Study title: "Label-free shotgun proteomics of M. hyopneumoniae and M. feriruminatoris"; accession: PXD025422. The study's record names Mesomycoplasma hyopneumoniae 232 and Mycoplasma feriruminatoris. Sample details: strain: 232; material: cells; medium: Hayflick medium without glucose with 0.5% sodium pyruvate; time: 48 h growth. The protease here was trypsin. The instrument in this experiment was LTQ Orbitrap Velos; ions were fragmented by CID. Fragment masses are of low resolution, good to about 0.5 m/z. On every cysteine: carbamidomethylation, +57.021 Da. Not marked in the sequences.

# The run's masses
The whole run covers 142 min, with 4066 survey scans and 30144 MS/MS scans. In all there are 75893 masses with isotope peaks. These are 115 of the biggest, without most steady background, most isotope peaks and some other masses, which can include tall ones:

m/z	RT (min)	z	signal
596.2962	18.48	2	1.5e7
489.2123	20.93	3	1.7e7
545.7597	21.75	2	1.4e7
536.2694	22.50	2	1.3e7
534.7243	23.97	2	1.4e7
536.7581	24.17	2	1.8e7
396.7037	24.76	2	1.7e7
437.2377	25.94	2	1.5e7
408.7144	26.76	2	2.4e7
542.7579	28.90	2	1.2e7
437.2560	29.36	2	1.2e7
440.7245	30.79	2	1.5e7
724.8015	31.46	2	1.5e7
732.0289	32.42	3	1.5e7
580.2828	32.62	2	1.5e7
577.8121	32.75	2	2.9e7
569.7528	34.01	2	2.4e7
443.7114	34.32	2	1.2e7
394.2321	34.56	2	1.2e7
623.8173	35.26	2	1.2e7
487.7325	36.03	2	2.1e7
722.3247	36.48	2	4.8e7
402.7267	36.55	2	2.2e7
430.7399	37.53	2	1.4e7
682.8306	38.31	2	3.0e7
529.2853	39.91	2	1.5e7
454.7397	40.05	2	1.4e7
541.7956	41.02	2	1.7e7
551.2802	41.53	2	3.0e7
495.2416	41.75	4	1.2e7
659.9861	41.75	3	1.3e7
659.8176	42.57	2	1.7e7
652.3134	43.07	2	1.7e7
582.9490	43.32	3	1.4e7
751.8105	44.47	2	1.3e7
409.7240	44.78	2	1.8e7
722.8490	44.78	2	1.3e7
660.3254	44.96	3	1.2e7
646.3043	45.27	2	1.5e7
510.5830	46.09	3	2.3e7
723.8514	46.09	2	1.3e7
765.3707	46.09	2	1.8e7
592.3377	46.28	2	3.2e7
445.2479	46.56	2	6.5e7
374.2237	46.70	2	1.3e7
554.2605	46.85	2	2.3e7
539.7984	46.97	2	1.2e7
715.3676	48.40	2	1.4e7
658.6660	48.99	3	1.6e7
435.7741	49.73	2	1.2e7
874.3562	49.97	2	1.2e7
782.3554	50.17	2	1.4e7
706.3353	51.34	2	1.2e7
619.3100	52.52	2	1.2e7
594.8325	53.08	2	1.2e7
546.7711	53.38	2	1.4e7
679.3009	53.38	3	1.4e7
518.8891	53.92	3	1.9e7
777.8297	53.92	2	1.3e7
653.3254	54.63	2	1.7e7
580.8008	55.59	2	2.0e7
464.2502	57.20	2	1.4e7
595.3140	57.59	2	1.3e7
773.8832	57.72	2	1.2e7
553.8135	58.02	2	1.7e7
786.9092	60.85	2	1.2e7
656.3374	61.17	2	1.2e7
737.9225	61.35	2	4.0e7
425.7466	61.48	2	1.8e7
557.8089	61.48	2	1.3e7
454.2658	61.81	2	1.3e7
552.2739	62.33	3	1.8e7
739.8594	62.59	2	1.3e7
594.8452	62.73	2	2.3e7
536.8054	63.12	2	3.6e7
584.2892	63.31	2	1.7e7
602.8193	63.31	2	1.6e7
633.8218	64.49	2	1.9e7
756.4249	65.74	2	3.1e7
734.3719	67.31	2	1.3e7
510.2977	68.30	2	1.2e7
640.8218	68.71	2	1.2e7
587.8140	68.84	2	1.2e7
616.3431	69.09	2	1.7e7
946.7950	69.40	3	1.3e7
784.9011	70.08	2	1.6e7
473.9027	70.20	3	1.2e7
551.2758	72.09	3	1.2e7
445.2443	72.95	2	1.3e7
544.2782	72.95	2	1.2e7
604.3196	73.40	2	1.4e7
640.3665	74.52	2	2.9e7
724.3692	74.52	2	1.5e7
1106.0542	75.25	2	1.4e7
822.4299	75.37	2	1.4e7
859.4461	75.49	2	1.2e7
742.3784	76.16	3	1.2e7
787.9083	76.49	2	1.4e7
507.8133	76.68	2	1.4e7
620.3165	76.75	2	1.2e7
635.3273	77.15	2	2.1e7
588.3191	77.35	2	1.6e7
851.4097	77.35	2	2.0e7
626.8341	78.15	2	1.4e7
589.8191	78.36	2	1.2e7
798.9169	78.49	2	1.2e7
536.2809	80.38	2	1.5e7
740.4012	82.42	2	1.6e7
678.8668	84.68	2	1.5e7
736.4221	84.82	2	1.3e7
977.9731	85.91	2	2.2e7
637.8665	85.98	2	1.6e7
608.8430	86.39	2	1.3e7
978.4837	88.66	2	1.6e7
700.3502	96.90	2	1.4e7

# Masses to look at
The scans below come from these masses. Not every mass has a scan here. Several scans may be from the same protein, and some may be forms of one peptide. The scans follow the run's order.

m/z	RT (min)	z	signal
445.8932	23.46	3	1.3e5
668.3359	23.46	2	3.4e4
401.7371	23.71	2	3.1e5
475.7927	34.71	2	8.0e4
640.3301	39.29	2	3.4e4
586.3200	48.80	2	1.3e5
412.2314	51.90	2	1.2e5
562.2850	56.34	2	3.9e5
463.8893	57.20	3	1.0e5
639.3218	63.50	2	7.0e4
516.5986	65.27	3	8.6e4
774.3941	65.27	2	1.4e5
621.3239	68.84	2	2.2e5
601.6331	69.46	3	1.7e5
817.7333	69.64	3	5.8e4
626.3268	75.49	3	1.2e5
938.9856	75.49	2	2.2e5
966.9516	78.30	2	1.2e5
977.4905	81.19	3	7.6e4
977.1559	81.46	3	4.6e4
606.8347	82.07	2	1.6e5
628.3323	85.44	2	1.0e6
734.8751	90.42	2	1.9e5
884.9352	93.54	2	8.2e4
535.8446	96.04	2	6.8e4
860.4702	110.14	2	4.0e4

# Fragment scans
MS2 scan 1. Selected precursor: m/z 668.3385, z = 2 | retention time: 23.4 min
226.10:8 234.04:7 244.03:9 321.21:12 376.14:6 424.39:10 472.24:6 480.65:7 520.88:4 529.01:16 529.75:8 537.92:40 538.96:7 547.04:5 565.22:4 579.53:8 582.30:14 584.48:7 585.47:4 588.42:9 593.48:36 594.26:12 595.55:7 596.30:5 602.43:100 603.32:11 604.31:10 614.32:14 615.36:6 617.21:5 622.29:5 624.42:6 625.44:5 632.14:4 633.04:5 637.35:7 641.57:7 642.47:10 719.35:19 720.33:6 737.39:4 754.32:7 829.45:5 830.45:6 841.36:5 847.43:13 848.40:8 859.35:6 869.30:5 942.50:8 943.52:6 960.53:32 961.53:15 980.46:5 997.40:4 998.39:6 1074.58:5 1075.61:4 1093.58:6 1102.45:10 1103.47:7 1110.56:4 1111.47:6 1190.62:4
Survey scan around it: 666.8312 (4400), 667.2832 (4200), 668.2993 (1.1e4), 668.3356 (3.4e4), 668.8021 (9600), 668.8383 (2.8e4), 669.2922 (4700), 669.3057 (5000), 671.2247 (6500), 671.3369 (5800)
Peak labels: 602.43: b10(2+); 537.92: b9(2+); 593.48: b10-H2O(2+); 960.53: b8; 719.35: b6; 961.53: b8 M+1; 582.30: b5; 847.43: b7; 321.21: b3-H2O; 424.39: b7(2+); 244.03: y2-H2O; 226.10: b2; 942.50: b8-H2O; 848.40: b7 M+1; 754.32: y6; 720.33: b6 M+1; 830.45: b7-NH3; 376.14: y3; 617.21: y5; 980.46: y8-NH3; 869.30: y7; 1074.58: b9; 829.45: b7-H2O; 1110.56: y9; 997.40: y8; 737.39: y6-NH3; 565.22: b5-NH3
Best candidate: KPLQDHQINEN (confidence 0.99)
Source protein: Translation initiation factor IF-3 (infC, Q601E6, Mesomycoplasma hyopneumoniae)

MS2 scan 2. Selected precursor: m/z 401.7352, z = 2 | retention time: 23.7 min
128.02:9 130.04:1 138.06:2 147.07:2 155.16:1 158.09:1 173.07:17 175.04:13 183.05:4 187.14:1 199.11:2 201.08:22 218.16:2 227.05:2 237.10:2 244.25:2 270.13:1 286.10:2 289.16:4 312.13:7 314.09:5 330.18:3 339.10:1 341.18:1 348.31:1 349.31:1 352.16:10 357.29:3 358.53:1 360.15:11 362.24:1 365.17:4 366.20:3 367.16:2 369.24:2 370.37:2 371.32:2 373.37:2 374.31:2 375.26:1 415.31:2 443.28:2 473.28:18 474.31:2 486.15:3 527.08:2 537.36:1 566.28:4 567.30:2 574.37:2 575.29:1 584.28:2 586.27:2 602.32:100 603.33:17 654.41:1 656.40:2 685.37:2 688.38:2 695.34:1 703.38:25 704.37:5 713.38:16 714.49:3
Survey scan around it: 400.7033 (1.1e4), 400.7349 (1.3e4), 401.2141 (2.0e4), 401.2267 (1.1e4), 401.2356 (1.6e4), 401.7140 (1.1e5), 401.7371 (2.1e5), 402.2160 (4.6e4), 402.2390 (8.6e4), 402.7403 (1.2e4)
Peak labels: 602.32: y6; 703.38: y7; 201.08: b2; 473.28: y5; 173.07: a2; 603.33: y6 M+1; 360.15: y4; 352.16: y7(2+); 312.13: b3-H2O; 704.37: y7 M+1; 289.16: y3; 183.05: b2-H2O; 330.18: b3; 685.37: y7-H2O; 584.28: y6-H2O; 474.31: y5 M+1
Best candidate: VTEIAAAK (confidence 0.99)
Source protein: ABC transporter domain-containing protein (mhp395, Q600Q9, Mesomycoplasma hyopneumoniae)

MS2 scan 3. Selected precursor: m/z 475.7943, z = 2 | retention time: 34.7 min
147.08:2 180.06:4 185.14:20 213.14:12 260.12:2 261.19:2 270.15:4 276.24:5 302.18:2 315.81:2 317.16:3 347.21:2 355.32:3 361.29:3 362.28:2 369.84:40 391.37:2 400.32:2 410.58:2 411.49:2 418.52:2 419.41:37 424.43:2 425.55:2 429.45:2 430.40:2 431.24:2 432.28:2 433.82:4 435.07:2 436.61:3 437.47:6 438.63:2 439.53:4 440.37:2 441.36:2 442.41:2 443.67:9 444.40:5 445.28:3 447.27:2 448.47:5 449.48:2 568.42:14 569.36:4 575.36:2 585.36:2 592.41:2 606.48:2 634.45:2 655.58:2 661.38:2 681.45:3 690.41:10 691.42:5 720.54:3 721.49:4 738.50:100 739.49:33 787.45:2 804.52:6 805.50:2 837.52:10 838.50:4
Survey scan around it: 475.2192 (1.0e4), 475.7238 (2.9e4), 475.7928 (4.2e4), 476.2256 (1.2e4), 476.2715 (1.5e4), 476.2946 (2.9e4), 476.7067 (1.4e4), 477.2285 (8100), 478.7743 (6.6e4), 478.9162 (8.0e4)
Peak labels: 738.50: y7; 369.84: y7(2+); 419.41: y8(2+); 739.49: y7 M+1; 185.14: a2; 568.42: y5; 213.14: b2; 837.52: y8; 804.52: b8; 691.42: b7; 838.50: y8 M+1; 270.15: b3; 721.49: y7-NH3; 569.36: y5 M+1; 355.32: a4; 681.45: y6; 317.16: y3; 805.50: b8 M+1
Best candidate: IVGINHGIK (confidence 0.99)
Source protein: ABC transporter domain-containing protein (mhp395, Q600Q9, Mesomycoplasma hyopneumoniae)

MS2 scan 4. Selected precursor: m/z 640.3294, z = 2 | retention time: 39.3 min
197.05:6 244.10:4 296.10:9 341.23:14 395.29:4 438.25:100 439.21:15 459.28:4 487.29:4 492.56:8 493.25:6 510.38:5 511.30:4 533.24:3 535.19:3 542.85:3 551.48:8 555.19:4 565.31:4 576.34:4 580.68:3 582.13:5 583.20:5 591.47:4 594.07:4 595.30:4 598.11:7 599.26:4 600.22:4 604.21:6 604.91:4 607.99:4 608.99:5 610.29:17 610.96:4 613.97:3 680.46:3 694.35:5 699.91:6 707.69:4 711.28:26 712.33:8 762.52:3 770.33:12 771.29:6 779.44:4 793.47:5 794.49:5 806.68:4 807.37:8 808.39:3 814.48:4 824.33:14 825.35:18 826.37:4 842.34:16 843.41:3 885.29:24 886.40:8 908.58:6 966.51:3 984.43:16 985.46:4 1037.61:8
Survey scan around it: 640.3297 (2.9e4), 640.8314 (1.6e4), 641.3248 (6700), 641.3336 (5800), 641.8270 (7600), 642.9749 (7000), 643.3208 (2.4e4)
Peak labels: 438.25: y4; 711.28: b6-H2O; 825.35: b7-NH3; 842.34: b7; 439.21: y4 M+1; 341.23: y3; 824.33: b7-H2O; 1037.61: y9; 551.48: y5; 908.58: y8; 826.37: b7-NH3 M+1; 244.10: y2; 680.46: y6; 843.41: b7 M+1
Best candidate: ELENNEIPPPK (confidence 0.99)
Source protein: ABC transporter domain-containing protein (mhp395, Q600Q9, Mesomycoplasma hyopneumoniae)

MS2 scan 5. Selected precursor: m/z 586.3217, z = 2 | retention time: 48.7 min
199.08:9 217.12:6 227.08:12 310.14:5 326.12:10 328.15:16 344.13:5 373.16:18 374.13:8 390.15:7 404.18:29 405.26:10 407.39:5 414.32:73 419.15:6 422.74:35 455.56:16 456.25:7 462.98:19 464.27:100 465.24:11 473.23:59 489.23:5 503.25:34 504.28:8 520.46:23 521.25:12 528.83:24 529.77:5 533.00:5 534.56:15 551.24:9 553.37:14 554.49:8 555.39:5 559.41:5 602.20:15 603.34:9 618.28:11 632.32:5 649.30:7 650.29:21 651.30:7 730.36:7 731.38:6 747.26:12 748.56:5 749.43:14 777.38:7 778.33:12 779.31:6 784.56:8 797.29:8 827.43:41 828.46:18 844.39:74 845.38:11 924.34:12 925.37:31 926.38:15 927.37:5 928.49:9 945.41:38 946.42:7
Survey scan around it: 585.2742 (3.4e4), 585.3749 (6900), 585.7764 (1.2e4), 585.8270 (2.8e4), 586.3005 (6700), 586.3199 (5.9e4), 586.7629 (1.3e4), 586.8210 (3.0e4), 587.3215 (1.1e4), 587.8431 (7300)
Peak labels: none made
Best candidate: no reliable match

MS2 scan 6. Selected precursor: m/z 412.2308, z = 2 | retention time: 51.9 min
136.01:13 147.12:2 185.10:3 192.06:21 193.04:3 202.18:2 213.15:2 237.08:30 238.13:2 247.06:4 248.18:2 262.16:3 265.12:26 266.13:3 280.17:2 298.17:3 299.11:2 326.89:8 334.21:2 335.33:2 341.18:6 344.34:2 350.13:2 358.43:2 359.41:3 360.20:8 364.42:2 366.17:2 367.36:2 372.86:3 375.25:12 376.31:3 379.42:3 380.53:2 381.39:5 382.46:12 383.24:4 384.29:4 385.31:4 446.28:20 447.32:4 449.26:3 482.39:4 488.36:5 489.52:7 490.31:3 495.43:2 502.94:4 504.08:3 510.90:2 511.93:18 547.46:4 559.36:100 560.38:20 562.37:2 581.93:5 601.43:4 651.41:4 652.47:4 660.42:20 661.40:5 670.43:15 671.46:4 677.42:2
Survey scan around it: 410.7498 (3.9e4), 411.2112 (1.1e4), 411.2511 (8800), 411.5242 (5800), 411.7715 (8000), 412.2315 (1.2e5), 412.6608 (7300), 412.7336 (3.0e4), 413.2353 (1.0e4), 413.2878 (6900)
Peak labels: 559.36: y5; 237.08: a2; 265.12: b2; 446.28: y4; 660.42: y6; 560.38: y5 M+1; 375.25: y3; 360.20: b3-H2O; 661.40: y6 M+1; 247.06: b2-H2O; 447.32: y4 M+1; 376.31: y3 M+1; 262.16: y2; 449.26: b4; 350.13: a3; 147.12: y1; 562.37: b5
Best candidate: YTLALDK (confidence 0.99)
Source protein: ABC transporter domain-containing protein (mhp395, Q600Q9, Mesomycoplasma hyopneumoniae)

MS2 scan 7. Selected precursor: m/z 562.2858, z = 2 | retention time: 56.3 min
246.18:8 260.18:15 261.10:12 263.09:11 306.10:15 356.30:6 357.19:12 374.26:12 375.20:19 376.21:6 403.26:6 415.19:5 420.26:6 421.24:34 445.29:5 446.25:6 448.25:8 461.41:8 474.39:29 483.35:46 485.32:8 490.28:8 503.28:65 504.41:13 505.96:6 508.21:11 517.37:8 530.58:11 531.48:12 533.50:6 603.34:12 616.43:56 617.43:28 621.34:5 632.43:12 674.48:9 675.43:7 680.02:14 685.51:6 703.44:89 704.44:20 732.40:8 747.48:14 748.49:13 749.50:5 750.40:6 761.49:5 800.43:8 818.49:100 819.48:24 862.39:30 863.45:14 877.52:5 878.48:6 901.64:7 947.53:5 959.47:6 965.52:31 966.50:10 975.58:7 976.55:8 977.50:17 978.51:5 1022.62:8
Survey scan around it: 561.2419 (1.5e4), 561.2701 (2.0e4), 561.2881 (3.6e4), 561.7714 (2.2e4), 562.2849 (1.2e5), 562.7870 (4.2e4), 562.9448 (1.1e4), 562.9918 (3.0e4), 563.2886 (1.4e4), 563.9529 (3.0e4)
Peak labels: 818.49: y7; 703.44: y6; 503.28: y4; 616.43: y5; 483.35: y8(2+); 421.24: b4; 965.52: y8; 474.39: y8-H2O(2+); 617.43: y5 M+1; 819.48: y7 M+1; 704.44: y6 M+1; 977.50: b9; 306.10: b3; 504.41: y4 M+1; 357.19: y3-NH3; 603.34: b6-H2O; 374.26: y3; 508.21: b5; 966.50: y8 M+1; 1022.62: y9; 800.43: y7-H2O; 246.18: y2; 485.32: y4-H2O; 732.40: b7-H2O; 490.28: b5-H2O; 878.48: b8; 356.30: y3-H2O; 750.40: b7; 959.47: b9-H2O; 403.26: b4-H2O; 685.51: y6-H2O; 621.34: b6; 947.53: y8-H2O; 978.51: b9 M+1
Best candidate: TGFDSIEQVK (confidence 0.99)
Source protein: ABC transporter domain-containing protein (mhp395, Q600Q9, Mesomycoplasma hyopneumoniae)

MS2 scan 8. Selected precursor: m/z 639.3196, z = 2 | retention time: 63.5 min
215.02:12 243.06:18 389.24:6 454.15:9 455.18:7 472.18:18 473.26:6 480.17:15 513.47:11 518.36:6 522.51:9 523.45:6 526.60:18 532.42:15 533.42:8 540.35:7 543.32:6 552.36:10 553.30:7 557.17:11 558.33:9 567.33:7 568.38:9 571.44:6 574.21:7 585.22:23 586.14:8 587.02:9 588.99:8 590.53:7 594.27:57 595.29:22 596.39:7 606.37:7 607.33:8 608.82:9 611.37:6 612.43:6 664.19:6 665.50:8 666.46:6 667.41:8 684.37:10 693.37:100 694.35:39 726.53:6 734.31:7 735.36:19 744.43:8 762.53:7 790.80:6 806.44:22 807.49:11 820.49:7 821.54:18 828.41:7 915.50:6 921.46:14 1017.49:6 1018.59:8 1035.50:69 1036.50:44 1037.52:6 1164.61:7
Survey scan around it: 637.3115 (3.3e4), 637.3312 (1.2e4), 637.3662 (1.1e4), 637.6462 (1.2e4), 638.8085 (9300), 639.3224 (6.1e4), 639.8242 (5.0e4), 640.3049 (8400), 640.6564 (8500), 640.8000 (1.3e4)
Peak labels: 693.37: y6; 1035.50: y9; 594.27: y5; 1036.50: y9 M+1; 694.35: y6 M+1; 585.22: b5; 806.44: y7; 595.29: y5 M+1; 472.18: b4; 243.06: b2; 480.17: y4; 921.46: y8; 215.02: a2; 807.49: y7 M+1; 684.37: b6; 454.15: b4-H2O; 667.41: b6-NH3; 586.14: b5 M+1; 567.33: b5-H2O; 1164.61: y10; 473.26: b4 M+1; 1017.49: y9-H2O; 518.36: y9(2+)
Best candidate: IENDIVNFEGK (confidence 0.99)
Source protein: ABC transporter domain-containing protein (mhp395, Q600Q9, Mesomycoplasma hyopneumoniae)

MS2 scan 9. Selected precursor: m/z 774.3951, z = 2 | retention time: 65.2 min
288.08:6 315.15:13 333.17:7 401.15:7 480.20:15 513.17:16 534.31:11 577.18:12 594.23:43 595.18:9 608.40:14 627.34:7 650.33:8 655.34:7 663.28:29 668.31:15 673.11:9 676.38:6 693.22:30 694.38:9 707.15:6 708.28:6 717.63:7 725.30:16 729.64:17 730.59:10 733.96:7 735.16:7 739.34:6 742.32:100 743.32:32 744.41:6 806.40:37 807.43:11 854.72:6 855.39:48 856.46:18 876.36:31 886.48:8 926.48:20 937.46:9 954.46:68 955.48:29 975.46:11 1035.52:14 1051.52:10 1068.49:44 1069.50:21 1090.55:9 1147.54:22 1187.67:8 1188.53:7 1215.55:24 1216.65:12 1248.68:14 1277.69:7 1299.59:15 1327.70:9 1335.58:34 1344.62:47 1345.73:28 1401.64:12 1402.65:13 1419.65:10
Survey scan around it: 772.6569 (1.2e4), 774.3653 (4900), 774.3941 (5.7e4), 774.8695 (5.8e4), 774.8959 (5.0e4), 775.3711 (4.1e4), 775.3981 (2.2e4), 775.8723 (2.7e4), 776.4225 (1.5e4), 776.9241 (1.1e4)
Relative to scan 8, this peptide measures about 270.15 Da heavier. Shared peaks include scan 8's y4, y5, y6, y7 and y9. Moved by the same mass: scan 8's b2 to 513.17 (b4 here), b4 to 742.32 (b6 here), b5 to 855.39 (b7 here), b6 to 954.46 (b8 here).
Peak labels: 742.32: b6; 954.46: b8; 855.39: b7; 1344.62: b11; 1068.49: b9; 594.23: y5; 806.40: y7; 743.32: b6 M+1; 693.22: y6; 955.48: b8 M+1; 1345.73: b11 M+1; 1215.55: b10; 1147.54: y10-NH3; 1069.50: b9 M+1; 926.48: a8; 856.46: b7 M+1; 513.17: b4; 725.30: b6-NH3; 480.20: y4; 1035.52: y9; 608.40: b10(2+); 315.15: y3-H2O; 1402.65: b12 M+1; 1401.64: b12; 1216.65: b10 M+1; 577.18: y5-NH3; 807.43: y7 M+1; 1051.52: b9-NH3; 937.46: b8-NH3; 595.18: y5 M+1; 694.38: y6 M+1; 627.34: b5; 1277.69: y11; 333.17: y3; 676.38: y6-NH3
Best candidate: NRIENDIVNFEGK (confidence 0.99)
Source protein: ABC transporter domain-containing protein (mhp395, Q600Q9, Mesomycoplasma hyopneumoniae)

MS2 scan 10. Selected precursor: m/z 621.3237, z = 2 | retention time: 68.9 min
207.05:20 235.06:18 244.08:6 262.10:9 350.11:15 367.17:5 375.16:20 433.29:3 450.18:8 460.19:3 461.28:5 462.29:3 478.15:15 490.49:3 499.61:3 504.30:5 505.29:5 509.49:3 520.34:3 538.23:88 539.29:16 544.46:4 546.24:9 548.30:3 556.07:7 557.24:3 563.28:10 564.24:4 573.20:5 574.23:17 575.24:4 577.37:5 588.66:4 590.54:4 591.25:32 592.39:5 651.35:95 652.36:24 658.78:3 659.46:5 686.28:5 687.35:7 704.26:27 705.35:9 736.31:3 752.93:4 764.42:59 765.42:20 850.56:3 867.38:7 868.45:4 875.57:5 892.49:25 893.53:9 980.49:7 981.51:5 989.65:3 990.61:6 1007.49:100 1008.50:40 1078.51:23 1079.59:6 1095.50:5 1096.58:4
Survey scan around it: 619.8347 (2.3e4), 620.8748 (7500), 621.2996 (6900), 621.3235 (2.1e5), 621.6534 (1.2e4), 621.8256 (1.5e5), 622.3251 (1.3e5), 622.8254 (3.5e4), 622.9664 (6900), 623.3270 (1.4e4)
Peak labels: 1007.49: y8; 651.35: y5; 538.23: y4; 764.42: y6; 1008.50: y8 M+1; 591.25: b5; 704.26: b6; 892.49: y7; 652.36: y5 M+1; 1078.51: y9; 375.16: y3; 765.42: y6 M+1; 207.05: a2; 235.06: b2; 574.23: b5-NH3; 539.29: y4 M+1; 350.11: b3; 478.15: b4; 563.28: a5; 893.53: y7 M+1; 262.10: y2; 705.35: b6 M+1; 450.18: a4; 687.35: b6-NH3; 867.38: b7; 980.49: b8; 244.08: y2-H2O; 1079.59: y9 M+1; 592.39: b5 M+1; 1095.50: b9; 573.20: b5-H2O; 504.30: y8(2+); 686.28: b6-H2O; 981.51: b8 M+1; 868.45: b7 M+1; 575.24: b5-NH3 M+1; 1096.58: b9 M+1; 460.19: b4-H2O
Best candidate: YADQIIYLDK (confidence 0.99)
Source protein: ABC transporter domain-containing protein (mhp395, Q600Q9, Mesomycoplasma hyopneumoniae)

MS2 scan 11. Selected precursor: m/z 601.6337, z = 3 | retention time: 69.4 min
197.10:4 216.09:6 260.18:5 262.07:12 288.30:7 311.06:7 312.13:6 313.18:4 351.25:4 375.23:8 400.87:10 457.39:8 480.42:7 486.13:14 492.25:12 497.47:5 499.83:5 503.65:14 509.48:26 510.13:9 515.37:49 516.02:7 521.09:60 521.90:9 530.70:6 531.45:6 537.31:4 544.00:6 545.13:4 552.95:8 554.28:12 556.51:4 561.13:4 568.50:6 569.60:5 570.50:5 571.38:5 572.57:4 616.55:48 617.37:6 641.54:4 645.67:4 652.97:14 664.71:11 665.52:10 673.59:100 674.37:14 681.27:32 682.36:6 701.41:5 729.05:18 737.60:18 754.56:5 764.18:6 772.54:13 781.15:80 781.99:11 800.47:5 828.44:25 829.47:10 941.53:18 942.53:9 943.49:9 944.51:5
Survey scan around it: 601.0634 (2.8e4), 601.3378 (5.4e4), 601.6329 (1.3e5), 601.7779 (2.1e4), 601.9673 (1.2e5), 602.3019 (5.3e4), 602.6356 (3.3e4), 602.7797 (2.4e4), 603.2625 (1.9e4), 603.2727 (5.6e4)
Peak labels: 673.59: y11(2+); 781.15: y13(2+); 521.09: y13(3+); 616.55: y10(2+); 828.44: y14-H2O(2+); 737.60: y12(2+); 492.25: y12(3+); 554.28: y4; 400.87: y6(2+); 457.39: y7(2+); 530.70: y8(2+); 800.47: y6; 701.41: y5; 537.31: y4-NH3
Best candidate: EISQNGNFLVM(ox)HLER (confidence 0.99)
Source protein: Translation initiation factor IF-3 (infC, Q601E6, Mesomycoplasma hyopneumoniae)

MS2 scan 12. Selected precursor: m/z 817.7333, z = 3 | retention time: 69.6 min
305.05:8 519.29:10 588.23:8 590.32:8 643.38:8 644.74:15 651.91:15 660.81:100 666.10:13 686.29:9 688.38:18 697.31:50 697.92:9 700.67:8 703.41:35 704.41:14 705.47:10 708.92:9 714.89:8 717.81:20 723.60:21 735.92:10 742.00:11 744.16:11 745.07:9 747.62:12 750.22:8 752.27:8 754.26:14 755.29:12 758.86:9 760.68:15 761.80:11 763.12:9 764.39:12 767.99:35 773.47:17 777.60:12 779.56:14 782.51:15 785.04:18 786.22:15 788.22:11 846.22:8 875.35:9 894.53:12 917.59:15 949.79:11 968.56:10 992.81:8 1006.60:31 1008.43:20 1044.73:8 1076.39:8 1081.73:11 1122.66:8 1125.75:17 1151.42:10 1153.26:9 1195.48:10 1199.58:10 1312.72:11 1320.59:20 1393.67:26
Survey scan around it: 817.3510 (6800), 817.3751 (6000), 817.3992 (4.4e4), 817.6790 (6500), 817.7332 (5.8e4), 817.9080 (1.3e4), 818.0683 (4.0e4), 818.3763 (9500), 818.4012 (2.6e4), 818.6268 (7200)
Peak labels: none made
Best candidate: none found

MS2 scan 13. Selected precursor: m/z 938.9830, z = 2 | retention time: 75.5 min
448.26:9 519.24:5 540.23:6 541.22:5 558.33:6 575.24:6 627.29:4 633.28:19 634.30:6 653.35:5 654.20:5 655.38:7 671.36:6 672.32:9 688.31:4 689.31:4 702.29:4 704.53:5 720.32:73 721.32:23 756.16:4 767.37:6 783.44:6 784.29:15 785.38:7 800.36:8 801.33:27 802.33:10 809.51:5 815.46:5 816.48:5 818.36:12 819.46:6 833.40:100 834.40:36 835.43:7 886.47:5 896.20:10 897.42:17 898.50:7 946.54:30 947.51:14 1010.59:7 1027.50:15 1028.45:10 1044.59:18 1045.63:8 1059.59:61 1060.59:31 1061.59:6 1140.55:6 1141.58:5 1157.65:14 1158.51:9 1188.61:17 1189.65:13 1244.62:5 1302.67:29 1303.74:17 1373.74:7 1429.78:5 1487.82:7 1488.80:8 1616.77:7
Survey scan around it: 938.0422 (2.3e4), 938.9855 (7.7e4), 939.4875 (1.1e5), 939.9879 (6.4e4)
Peak labels: 833.40: y8; 720.32: y7; 1059.59: y10; 834.40: y8 M+1; 1060.59: y10 M+1; 946.54: y9; 1302.67: y12; 801.33: b7-NH3; 721.32: y7 M+1; 633.28: y6; 1044.59: b9; 1303.74: y12 M+1; 1188.61: y11; 1027.50: b9-NH3; 947.51: y9 M+1; 1157.65: b10; 1189.65: y11 M+1; 818.36: b7; 802.33: b7-NH3 M+1; 1028.45: b9-NH3 M+1; 672.32: b6-NH3; 1158.51: b10 M+1; 448.26: y4; 800.36: b7-H2O; 1488.80: y14 M+1; 1045.63: b9 M+1; 1487.82: y14; 1616.77: y15; 1373.74: y13; 819.46: b7 M+1; 558.33: b5-NH3; 671.36: b6-H2O; 634.30: y6 M+1; 575.24: b5; 1140.55: b10-NH3; 519.24: y5; 1429.78: b13; 816.48: y8-NH3; 815.46: y8-H2O; 1244.62: b11; 702.29: y7-H2O; 689.31: b6
Best candidate: FIENANEIILSNATAEK (confidence 0.99)
Source protein: ABC transporter domain-containing protein (mhp395, Q600Q9, Mesomycoplasma hyopneumoniae)

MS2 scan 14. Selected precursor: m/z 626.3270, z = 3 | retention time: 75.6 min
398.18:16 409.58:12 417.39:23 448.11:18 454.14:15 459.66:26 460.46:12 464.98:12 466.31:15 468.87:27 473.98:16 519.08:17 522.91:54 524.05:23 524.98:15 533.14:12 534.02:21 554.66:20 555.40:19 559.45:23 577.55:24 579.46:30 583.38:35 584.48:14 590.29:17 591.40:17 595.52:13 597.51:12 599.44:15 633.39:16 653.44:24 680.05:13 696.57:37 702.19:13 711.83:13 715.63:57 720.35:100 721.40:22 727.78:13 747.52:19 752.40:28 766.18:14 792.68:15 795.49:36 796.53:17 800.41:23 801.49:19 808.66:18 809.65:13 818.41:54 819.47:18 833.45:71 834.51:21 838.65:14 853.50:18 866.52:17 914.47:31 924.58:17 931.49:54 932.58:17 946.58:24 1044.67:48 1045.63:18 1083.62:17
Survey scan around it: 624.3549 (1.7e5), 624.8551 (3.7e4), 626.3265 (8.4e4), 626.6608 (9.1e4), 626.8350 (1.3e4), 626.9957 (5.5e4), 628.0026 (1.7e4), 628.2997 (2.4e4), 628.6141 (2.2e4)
Same neutral mass as scan 13, in a different charge state and at about the same time. Recurring here: scan 13's b7, b9, y6, y7, y8 and y9.
Peak labels: 720.35: y7; 833.45: y8; 715.63: b13(2+); 818.41: b7; 931.49: b8; 522.91: b9(2+); 1044.67: b9; 579.46: b10(2+); 946.58: y9; 417.39: y8(2+); 721.40: y7 M+1; 834.51: y8 M+1; 819.47: b7 M+1; 1045.63: b9 M+1; 932.58: b8 M+1; 473.98: y9(2+); 633.39: y6; 466.31: b8(2+); 766.18: b14(2+); 680.05: b12(2+)
Best candidate: FIENANEIILSNATAEK (confidence 0.99)
Source protein: ABC transporter domain-containing protein (mhp395, Q600Q9, Mesomycoplasma hyopneumoniae)

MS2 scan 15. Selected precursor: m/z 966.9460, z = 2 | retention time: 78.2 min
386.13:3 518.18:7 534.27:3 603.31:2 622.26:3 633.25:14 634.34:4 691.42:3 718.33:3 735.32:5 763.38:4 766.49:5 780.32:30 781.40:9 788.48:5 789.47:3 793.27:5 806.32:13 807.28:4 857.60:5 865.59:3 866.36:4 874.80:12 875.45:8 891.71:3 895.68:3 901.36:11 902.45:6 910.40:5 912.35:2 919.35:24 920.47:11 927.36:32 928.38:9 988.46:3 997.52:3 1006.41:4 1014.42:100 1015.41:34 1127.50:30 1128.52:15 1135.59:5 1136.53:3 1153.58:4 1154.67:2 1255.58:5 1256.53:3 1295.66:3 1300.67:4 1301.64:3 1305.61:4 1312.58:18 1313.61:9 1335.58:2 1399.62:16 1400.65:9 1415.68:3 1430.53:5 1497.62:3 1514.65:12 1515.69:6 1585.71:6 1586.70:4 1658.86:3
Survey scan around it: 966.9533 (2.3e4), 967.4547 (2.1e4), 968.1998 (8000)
Peak labels: 1014.42: y8; 1015.41: y8 M+1; 927.36: y7; 780.32: y6; 1127.50: y9; 919.35: b9; 1312.58: y11; 1399.62: y12; 1128.52: y9 M+1; 633.25: y5; 806.32: b8; 1514.65: y13; 874.80: y15(2+); 901.36: b9-H2O; 920.47: b9 M+1; 1313.61: y11 M+1; 928.38: y7 M+1; 1400.65: y12 M+1; 781.40: y6 M+1; 518.18: y4; 1515.69: y13 M+1; 1585.71: y14; 1255.58: y10; 1135.59: b11-H2O; 1006.41: b10; 1300.67: b12; 807.28: b8 M+1; 1153.58: b11; 1586.70: y14 M+1; 763.38: y6-NH3; 634.34: y5 M+1; 1301.64: b12 M+1; 534.27: b5; 386.13: y3-H2O; 1415.68: b13; 1256.53: y10 M+1; 988.46: b10-H2O; 1497.62: y13-NH3; 603.31: b6-H2O; 1154.67: b11 M+1
Best candidate: IAYADSGQISFFDNEQK (confidence 0.90)
Source protein: ABC transporter domain-containing protein (mhp395, Q600Q9, Mesomycoplasma hyopneumoniae)

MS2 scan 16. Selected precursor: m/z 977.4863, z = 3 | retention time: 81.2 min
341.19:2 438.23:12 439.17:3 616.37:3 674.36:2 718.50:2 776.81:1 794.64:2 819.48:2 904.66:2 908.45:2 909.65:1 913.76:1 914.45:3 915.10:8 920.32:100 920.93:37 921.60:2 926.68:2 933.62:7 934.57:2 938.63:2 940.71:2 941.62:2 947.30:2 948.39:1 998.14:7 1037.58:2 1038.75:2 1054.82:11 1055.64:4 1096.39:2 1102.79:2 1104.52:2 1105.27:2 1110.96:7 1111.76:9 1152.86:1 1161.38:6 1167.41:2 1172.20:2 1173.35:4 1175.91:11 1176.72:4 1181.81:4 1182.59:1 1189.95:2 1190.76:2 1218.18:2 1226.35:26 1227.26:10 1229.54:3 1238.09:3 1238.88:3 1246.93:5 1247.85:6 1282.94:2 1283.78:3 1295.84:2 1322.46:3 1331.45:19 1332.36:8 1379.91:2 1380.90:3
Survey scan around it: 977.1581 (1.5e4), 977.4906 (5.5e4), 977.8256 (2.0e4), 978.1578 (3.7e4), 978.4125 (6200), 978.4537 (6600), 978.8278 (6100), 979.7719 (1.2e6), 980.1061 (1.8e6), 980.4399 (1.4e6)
Peak labels: 920.32: y24(3+); 1226.35: y21(2+); 1331.45: y23(2+); 438.23: y4; 1175.91: y20(2+); 1054.82: y18(2+); 1110.96: y19(2+); 998.14: y17(2+); 439.17: y4 M+1; 1238.09: b22-H2O(2+); 819.48: y14(2+); 908.45: y8; 1379.91: y24(2+); 1282.94: y22(2+); 909.65: y8 M+1
Best candidate: N(deam)GPPITEIIENNSDRELENNEIPPPK (confidence 0.75); or NGPPITEIIENN(deam)SDRELENNEIPPPK (confidence 0.10); or NGPPITEIIEN(deam)NSDRELENNEIPPPK (confidence 0.05)
Source protein: ABC transporter domain-containing protein (mhp395, Q600Q9, Mesomycoplasma hyopneumoniae)

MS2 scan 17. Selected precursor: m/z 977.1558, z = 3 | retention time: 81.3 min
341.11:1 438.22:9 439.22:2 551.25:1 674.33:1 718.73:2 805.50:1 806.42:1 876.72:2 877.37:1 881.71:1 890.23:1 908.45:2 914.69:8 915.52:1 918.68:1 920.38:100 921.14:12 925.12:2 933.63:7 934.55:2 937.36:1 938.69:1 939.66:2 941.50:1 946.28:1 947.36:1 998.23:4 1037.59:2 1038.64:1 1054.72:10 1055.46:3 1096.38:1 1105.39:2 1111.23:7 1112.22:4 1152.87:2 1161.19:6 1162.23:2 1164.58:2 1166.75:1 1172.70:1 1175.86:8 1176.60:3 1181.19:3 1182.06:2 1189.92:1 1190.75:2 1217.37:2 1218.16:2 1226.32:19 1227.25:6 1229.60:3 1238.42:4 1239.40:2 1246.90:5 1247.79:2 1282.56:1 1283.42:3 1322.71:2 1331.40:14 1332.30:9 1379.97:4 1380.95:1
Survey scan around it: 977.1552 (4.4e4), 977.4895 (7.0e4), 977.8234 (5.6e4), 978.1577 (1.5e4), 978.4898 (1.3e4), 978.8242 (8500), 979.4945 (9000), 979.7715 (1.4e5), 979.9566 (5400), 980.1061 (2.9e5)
Relative to scan 4, this peptide measures about 1649.80 Da heavier. Recurring here: that scan's y4, y8 and y9.
Peak labels: 920.38: y24(3+); 1226.32: y21(2+); 1331.40: y23(2+); 1054.72: y18(2+); 438.22: y4; 1175.86: y20(2+); 1111.23: y19(2+); 933.63: y16(2+); 1246.90: b22(2+); 998.23: y17(2+); 1181.19: b21-H2O(2+); 439.22: y4 M+1; 908.45: y8; 1037.59: y9; 1038.64: y9 M+1
Best candidate: NGPPITEIIENNSDRELENNEIPPPK (confidence 0.99)
Source protein: ABC transporter domain-containing protein (mhp395, Q600Q9, Mesomycoplasma hyopneumoniae)

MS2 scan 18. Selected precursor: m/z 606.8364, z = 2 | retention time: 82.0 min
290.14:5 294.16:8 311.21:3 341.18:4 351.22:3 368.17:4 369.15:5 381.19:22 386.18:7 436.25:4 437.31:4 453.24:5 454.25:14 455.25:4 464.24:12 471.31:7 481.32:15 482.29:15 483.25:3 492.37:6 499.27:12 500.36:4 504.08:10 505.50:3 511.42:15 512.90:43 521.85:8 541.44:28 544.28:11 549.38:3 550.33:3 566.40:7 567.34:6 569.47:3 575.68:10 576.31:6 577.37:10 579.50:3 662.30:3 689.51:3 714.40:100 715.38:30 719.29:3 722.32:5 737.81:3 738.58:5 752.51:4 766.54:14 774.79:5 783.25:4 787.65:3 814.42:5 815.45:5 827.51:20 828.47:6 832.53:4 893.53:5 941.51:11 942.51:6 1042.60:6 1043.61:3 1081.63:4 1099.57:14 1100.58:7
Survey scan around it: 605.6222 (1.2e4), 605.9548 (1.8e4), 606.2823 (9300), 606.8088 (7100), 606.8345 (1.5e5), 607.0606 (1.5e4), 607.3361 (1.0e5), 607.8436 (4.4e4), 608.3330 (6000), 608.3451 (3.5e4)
Peak labels: 714.40: y6; 512.90: y9-H2O(2+); 715.38: y6 M+1; 541.44: y10-H2O(2+); 381.19: y3; 827.51: y7; 482.29: b5-NH3; 481.32: b5-H2O; 1099.57: y10; 499.27: b5; 941.51: y8; 544.28: y4; 294.16: y2; 521.85: y9(2+); 1100.58: y10 M+1; 386.18: b4; 1042.60: y9; 828.47: y7 M+1; 942.51: y8 M+1; 814.42: b8-H2O; 369.15: b4-NH3; 368.17: b4-H2O; 1081.63: y10-H2O; 832.53: b8; 500.36: b5 M+1; 1043.61: y9 M+1; 483.25: b5-NH3 M+1
Best candidate: IGTNILGYSFK (confidence 0.99)
Source protein: ABC transporter domain-containing protein (mhp395, Q600Q9, Mesomycoplasma hyopneumoniae)

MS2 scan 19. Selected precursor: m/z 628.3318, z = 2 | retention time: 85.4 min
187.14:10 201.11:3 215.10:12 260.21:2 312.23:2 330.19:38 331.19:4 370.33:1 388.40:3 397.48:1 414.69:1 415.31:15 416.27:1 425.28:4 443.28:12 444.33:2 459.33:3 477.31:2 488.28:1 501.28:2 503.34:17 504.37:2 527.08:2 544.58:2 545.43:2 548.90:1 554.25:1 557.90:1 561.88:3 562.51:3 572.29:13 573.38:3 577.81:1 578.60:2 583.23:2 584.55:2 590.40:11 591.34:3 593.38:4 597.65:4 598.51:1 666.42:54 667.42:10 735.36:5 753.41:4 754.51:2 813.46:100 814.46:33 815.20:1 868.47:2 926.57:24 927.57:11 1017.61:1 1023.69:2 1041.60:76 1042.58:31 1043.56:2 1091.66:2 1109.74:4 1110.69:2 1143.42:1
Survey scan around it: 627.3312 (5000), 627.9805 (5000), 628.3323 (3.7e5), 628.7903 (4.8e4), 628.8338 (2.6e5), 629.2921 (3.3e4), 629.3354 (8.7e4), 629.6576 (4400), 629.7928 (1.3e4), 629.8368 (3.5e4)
Peak labels: 813.46: y6; 1041.60: y8; 666.42: y5; 330.19: b3; 814.46: y6 M+1; 1042.58: y8 M+1; 926.57: y7; 503.34: y4; 415.31: a4; 572.29: b5-H2O; 443.28: b4; 215.10: b2; 590.40: b5; 927.57: y7 M+1; 667.42: y5 M+1; 187.14: a2; 735.36: b6-H2O; 1109.74: b9; 753.41: b6; 425.28: b4-H2O; 591.34: b5 M+1; 388.40: y3; 754.51: b6 M+1; 312.23: b3-H2O; 504.37: y4 M+1; 1110.69: b9 M+1; 868.47: b7; 260.21: y2; 444.33: b4 M+1
Best candidate: TLDIFYDQLK (confidence 0.99)
Source protein: Translation initiation factor IF-3 (infC, Q601E6, Mesomycoplasma hyopneumoniae)

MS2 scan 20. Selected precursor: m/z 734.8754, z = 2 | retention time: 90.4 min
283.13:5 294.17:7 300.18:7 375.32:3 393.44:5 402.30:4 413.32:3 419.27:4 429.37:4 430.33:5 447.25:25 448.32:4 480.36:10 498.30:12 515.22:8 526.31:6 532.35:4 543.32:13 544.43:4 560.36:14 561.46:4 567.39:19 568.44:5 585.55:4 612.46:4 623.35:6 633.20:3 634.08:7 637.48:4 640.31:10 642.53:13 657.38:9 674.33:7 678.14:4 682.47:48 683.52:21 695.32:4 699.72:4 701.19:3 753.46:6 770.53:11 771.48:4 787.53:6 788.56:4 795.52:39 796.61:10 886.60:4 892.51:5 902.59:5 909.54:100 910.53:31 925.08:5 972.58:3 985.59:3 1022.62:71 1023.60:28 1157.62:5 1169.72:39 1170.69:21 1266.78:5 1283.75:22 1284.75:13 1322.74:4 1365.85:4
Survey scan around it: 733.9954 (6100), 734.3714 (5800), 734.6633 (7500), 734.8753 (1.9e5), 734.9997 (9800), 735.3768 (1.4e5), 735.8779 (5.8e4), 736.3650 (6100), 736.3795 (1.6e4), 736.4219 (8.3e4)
Peak labels: 909.54: y8; 1022.62: y9; 682.47: y6; 1169.72: y10; 795.52: y7; 910.53: y8 M+1; 1023.60: y9 M+1; 447.25: b4; 1283.75: y11; 683.52: y6 M+1; 1170.69: y10 M+1; 567.39: y5; 560.36: b5; 543.32: b5-NH3; 1284.75: y11 M+1; 642.53: y11(2+); 770.53: b7-NH3; 796.61: y7 M+1; 480.36: y4; 657.38: b6-NH3; 294.17: y2; 674.33: b6; 300.18: b3; 787.53: b7; 393.44: y3; 892.51: y8-NH3; 430.33: b4-NH3; 283.13: b3-NH3; 1266.78: y11-NH3; 902.59: b8; 1157.62: b11-H2O; 568.44: y5 M+1; 429.37: b4-H2O; 448.32: b4 M+1; 561.46: b5 M+1; 544.43: b5-NH3 M+1; 1322.74: b12; 419.27: a4; 585.55: y10(2+); 771.48: b7-NH3 M+1; 532.35: a5; 788.56: b7 M+1; 972.58: b9-NH3; 375.32: y3-H2O
Best candidate: NANFLNLDSSVFK (confidence 0.99)
Source protein: ABC transporter domain-containing protein (mhp395, Q600Q9, Mesomycoplasma hyopneumoniae)

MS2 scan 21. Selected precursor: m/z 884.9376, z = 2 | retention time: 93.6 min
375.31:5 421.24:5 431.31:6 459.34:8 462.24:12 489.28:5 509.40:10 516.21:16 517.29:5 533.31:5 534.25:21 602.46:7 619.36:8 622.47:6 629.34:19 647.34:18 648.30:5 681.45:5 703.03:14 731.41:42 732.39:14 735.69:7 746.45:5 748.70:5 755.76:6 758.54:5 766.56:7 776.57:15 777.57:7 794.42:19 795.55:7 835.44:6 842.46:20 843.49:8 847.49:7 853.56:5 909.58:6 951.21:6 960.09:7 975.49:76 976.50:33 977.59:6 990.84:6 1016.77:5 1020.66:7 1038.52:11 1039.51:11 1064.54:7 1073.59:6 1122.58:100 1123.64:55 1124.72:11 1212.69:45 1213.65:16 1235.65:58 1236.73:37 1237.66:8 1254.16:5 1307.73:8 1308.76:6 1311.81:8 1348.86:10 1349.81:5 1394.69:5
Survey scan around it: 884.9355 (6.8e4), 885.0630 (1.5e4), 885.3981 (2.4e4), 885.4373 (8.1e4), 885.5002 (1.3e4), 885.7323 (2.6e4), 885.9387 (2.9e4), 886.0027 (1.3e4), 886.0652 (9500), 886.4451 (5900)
Peak labels: 1122.58: y10; 975.49: y9; 1235.65: y11; 1123.64: y10 M+1; 731.41: y7; 1236.73: y11 M+1; 976.50: y9 M+1; 534.25: b5; 842.46: y8-H2O; 794.42: b7; 629.34: b6-H2O; 647.34: b6; 516.21: b5-H2O or y5-NH3; 732.39: y7 M+1; 462.24: y4; 1038.52: b9; 1348.86: y12; 843.49: y8-H2O M+1; 1307.73: b12; 619.36: a6; 766.56: a7; 795.55: b7 M+1; 909.58: b8; 1308.76: b12 M+1; 421.24: b4; 648.30: b6 M+1; 375.31: y3; 533.31: y5; 1349.81: y12 M+1; 1394.69: b13
Best candidate: GSEFILFDEPTASLDK (confidence 0.99)
Source protein: ABC transporter domain-containing protein (mhp395, Q600Q9, Mesomycoplasma hyopneumoniae)

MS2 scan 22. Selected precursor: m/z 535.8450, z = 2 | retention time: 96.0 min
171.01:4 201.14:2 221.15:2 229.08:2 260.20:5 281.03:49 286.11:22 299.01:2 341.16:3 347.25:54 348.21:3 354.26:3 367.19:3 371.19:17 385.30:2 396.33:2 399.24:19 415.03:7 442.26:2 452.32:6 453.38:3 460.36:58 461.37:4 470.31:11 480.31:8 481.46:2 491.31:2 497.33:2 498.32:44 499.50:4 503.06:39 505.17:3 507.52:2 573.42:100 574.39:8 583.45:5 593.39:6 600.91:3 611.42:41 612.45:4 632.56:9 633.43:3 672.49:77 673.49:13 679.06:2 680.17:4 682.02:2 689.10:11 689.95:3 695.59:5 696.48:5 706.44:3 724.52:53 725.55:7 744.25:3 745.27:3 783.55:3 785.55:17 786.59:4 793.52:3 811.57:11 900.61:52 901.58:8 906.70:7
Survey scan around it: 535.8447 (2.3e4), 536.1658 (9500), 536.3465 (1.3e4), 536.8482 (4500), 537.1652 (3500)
Peak labels: 573.42: y5; 672.49: y6; 460.36: y4; 347.25: y3; 724.52: b7; 900.61: y8; 498.32: b5; 611.42: b6; 286.11: b3; 399.24: b4; 371.19: a4; 785.55: y7; 673.49: y6 M+1; 811.57: b8; 470.31: a5; 574.39: y5 M+1; 480.31: b5-H2O; 901.58: y8 M+1; 725.55: b7 M+1; 593.39: b6-H2O; 260.20: y2; 583.45: a6; 461.37: y4 M+1; 786.59: y7 M+1; 499.50: b5 M+1; 612.45: b6 M+1; 706.44: b7-H2O; 793.52: b8-H2O; 783.55: a8; 481.46: b5-H2O M+1
Best candidate: GLDLVLISIK (confidence 0.99)
Source protein: Translation initiation factor IF-3 (infC, Q601E6, Mesomycoplasma hyopneumoniae)

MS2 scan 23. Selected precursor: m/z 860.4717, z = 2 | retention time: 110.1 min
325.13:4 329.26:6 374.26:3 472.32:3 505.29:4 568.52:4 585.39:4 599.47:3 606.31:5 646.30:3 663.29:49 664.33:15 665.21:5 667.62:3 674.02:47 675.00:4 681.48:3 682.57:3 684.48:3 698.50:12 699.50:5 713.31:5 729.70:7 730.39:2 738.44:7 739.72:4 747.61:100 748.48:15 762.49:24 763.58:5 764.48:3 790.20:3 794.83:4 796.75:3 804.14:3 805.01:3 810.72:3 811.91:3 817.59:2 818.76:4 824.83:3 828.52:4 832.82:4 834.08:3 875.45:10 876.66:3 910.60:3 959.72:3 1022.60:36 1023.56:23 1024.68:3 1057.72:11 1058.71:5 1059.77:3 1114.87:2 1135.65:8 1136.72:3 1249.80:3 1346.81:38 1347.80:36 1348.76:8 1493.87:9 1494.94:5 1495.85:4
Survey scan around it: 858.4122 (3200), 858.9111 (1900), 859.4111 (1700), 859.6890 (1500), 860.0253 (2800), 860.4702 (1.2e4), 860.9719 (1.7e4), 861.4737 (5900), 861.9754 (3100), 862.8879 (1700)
Peak labels: 747.61: y13(2+); 663.29: y6; 674.02: y12(2+); 1346.81: y12; 1347.80: y12 M+1; 1022.60: y9; 762.49: y7; 1023.56: y9 M+1; 664.33: y6 M+1; 698.50: b6; 1057.72: b9; 875.45: y8; 1493.87: y13; 1135.65: y10; 606.31: y5; 763.58: y7 M+1; 1494.94: y13 M+1; 699.50: b6 M+1; 1058.71: b9 M+1; 585.39: b5; 505.29: y4; 828.52: b7-NH3; 646.30: y6-NH3; 1136.72: y10 M+1; 681.48: b6-NH3; 374.26: b3; 1249.80: y11; 804.14: y14(2+); 817.59: a7; 1114.87: b10
Best candidate: ILFPNIFLVGTDNEK (confidence 0.99)
Source protein: Translation initiation factor IF-3 (infC, Q601E6, Mesomycoplasma hyopneumoniae)

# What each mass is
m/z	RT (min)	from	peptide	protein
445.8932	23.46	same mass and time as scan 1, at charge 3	KPLQDHQINEN	infC
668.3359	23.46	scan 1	KPLQDHQINEN	infC
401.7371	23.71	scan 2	VTEIAAAK	mhp395
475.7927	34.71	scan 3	IVGINHGIK	mhp395
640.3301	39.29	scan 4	ELENNEIPPPK	mhp395
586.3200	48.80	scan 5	unlabelled	-
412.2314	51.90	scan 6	YTLALDK	mhp395
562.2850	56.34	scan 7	TGFDSIEQVK	mhp395
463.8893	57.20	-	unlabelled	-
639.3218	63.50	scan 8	IENDIVNFEGK	mhp395
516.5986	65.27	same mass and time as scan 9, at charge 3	NRIENDIVNFEGK	mhp395
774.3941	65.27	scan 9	NRIENDIVNFEGK	mhp395
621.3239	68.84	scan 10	YADQIIYLDK	mhp395
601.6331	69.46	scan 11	EISQNGNFLVM(ox)HLER	infC
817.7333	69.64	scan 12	unlabelled	-
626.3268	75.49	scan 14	FIENANEIILSNATAEK	mhp395
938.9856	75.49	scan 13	FIENANEIILSNATAEK	mhp395
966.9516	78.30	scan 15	IAYADSGQISFFDNEQK	mhp395
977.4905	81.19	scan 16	N(deam)GPPITEIIENNSDRELENNEIPPPK (site uncertain)	mhp395
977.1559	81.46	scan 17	NGPPITEIIENNSDRELENNEIPPPK	mhp395
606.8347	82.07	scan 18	IGTNILGYSFK	mhp395
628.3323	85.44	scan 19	TLDIFYDQLK	infC
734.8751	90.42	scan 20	NANFLNLDSSVFK	mhp395
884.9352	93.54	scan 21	GSEFILFDEPTASLDK	mhp395
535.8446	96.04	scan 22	GLDLVLISIK	infC
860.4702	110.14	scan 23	ILFPNIFLVGTDNEK	infC

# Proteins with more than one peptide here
- Scans 1, 11, 19, 22 and 23: 5 peptides of Translation initiation factor IF-3 (infC, Q601E6, Mesomycoplasma hyopneumoniae). These scans cover residues 10-35, 52-61, 155-164 and 172-186 of its 217 residues.
- Scans 2, 3, 4, 6, 7, 8, 9, 10, 13, 14, 15, 16, 17, 18, 20 and 21: 14 peptides of ABC transporter domain-containing protein (mhp395, Q600Q9, Mesomycoplasma hyopneumoniae). These scans cover residues 50-66, 94-104, 111-123, 146-161, 193-228, 293-299, 345-354, 361-390, 408-415 and 422-430 of its 766 residues.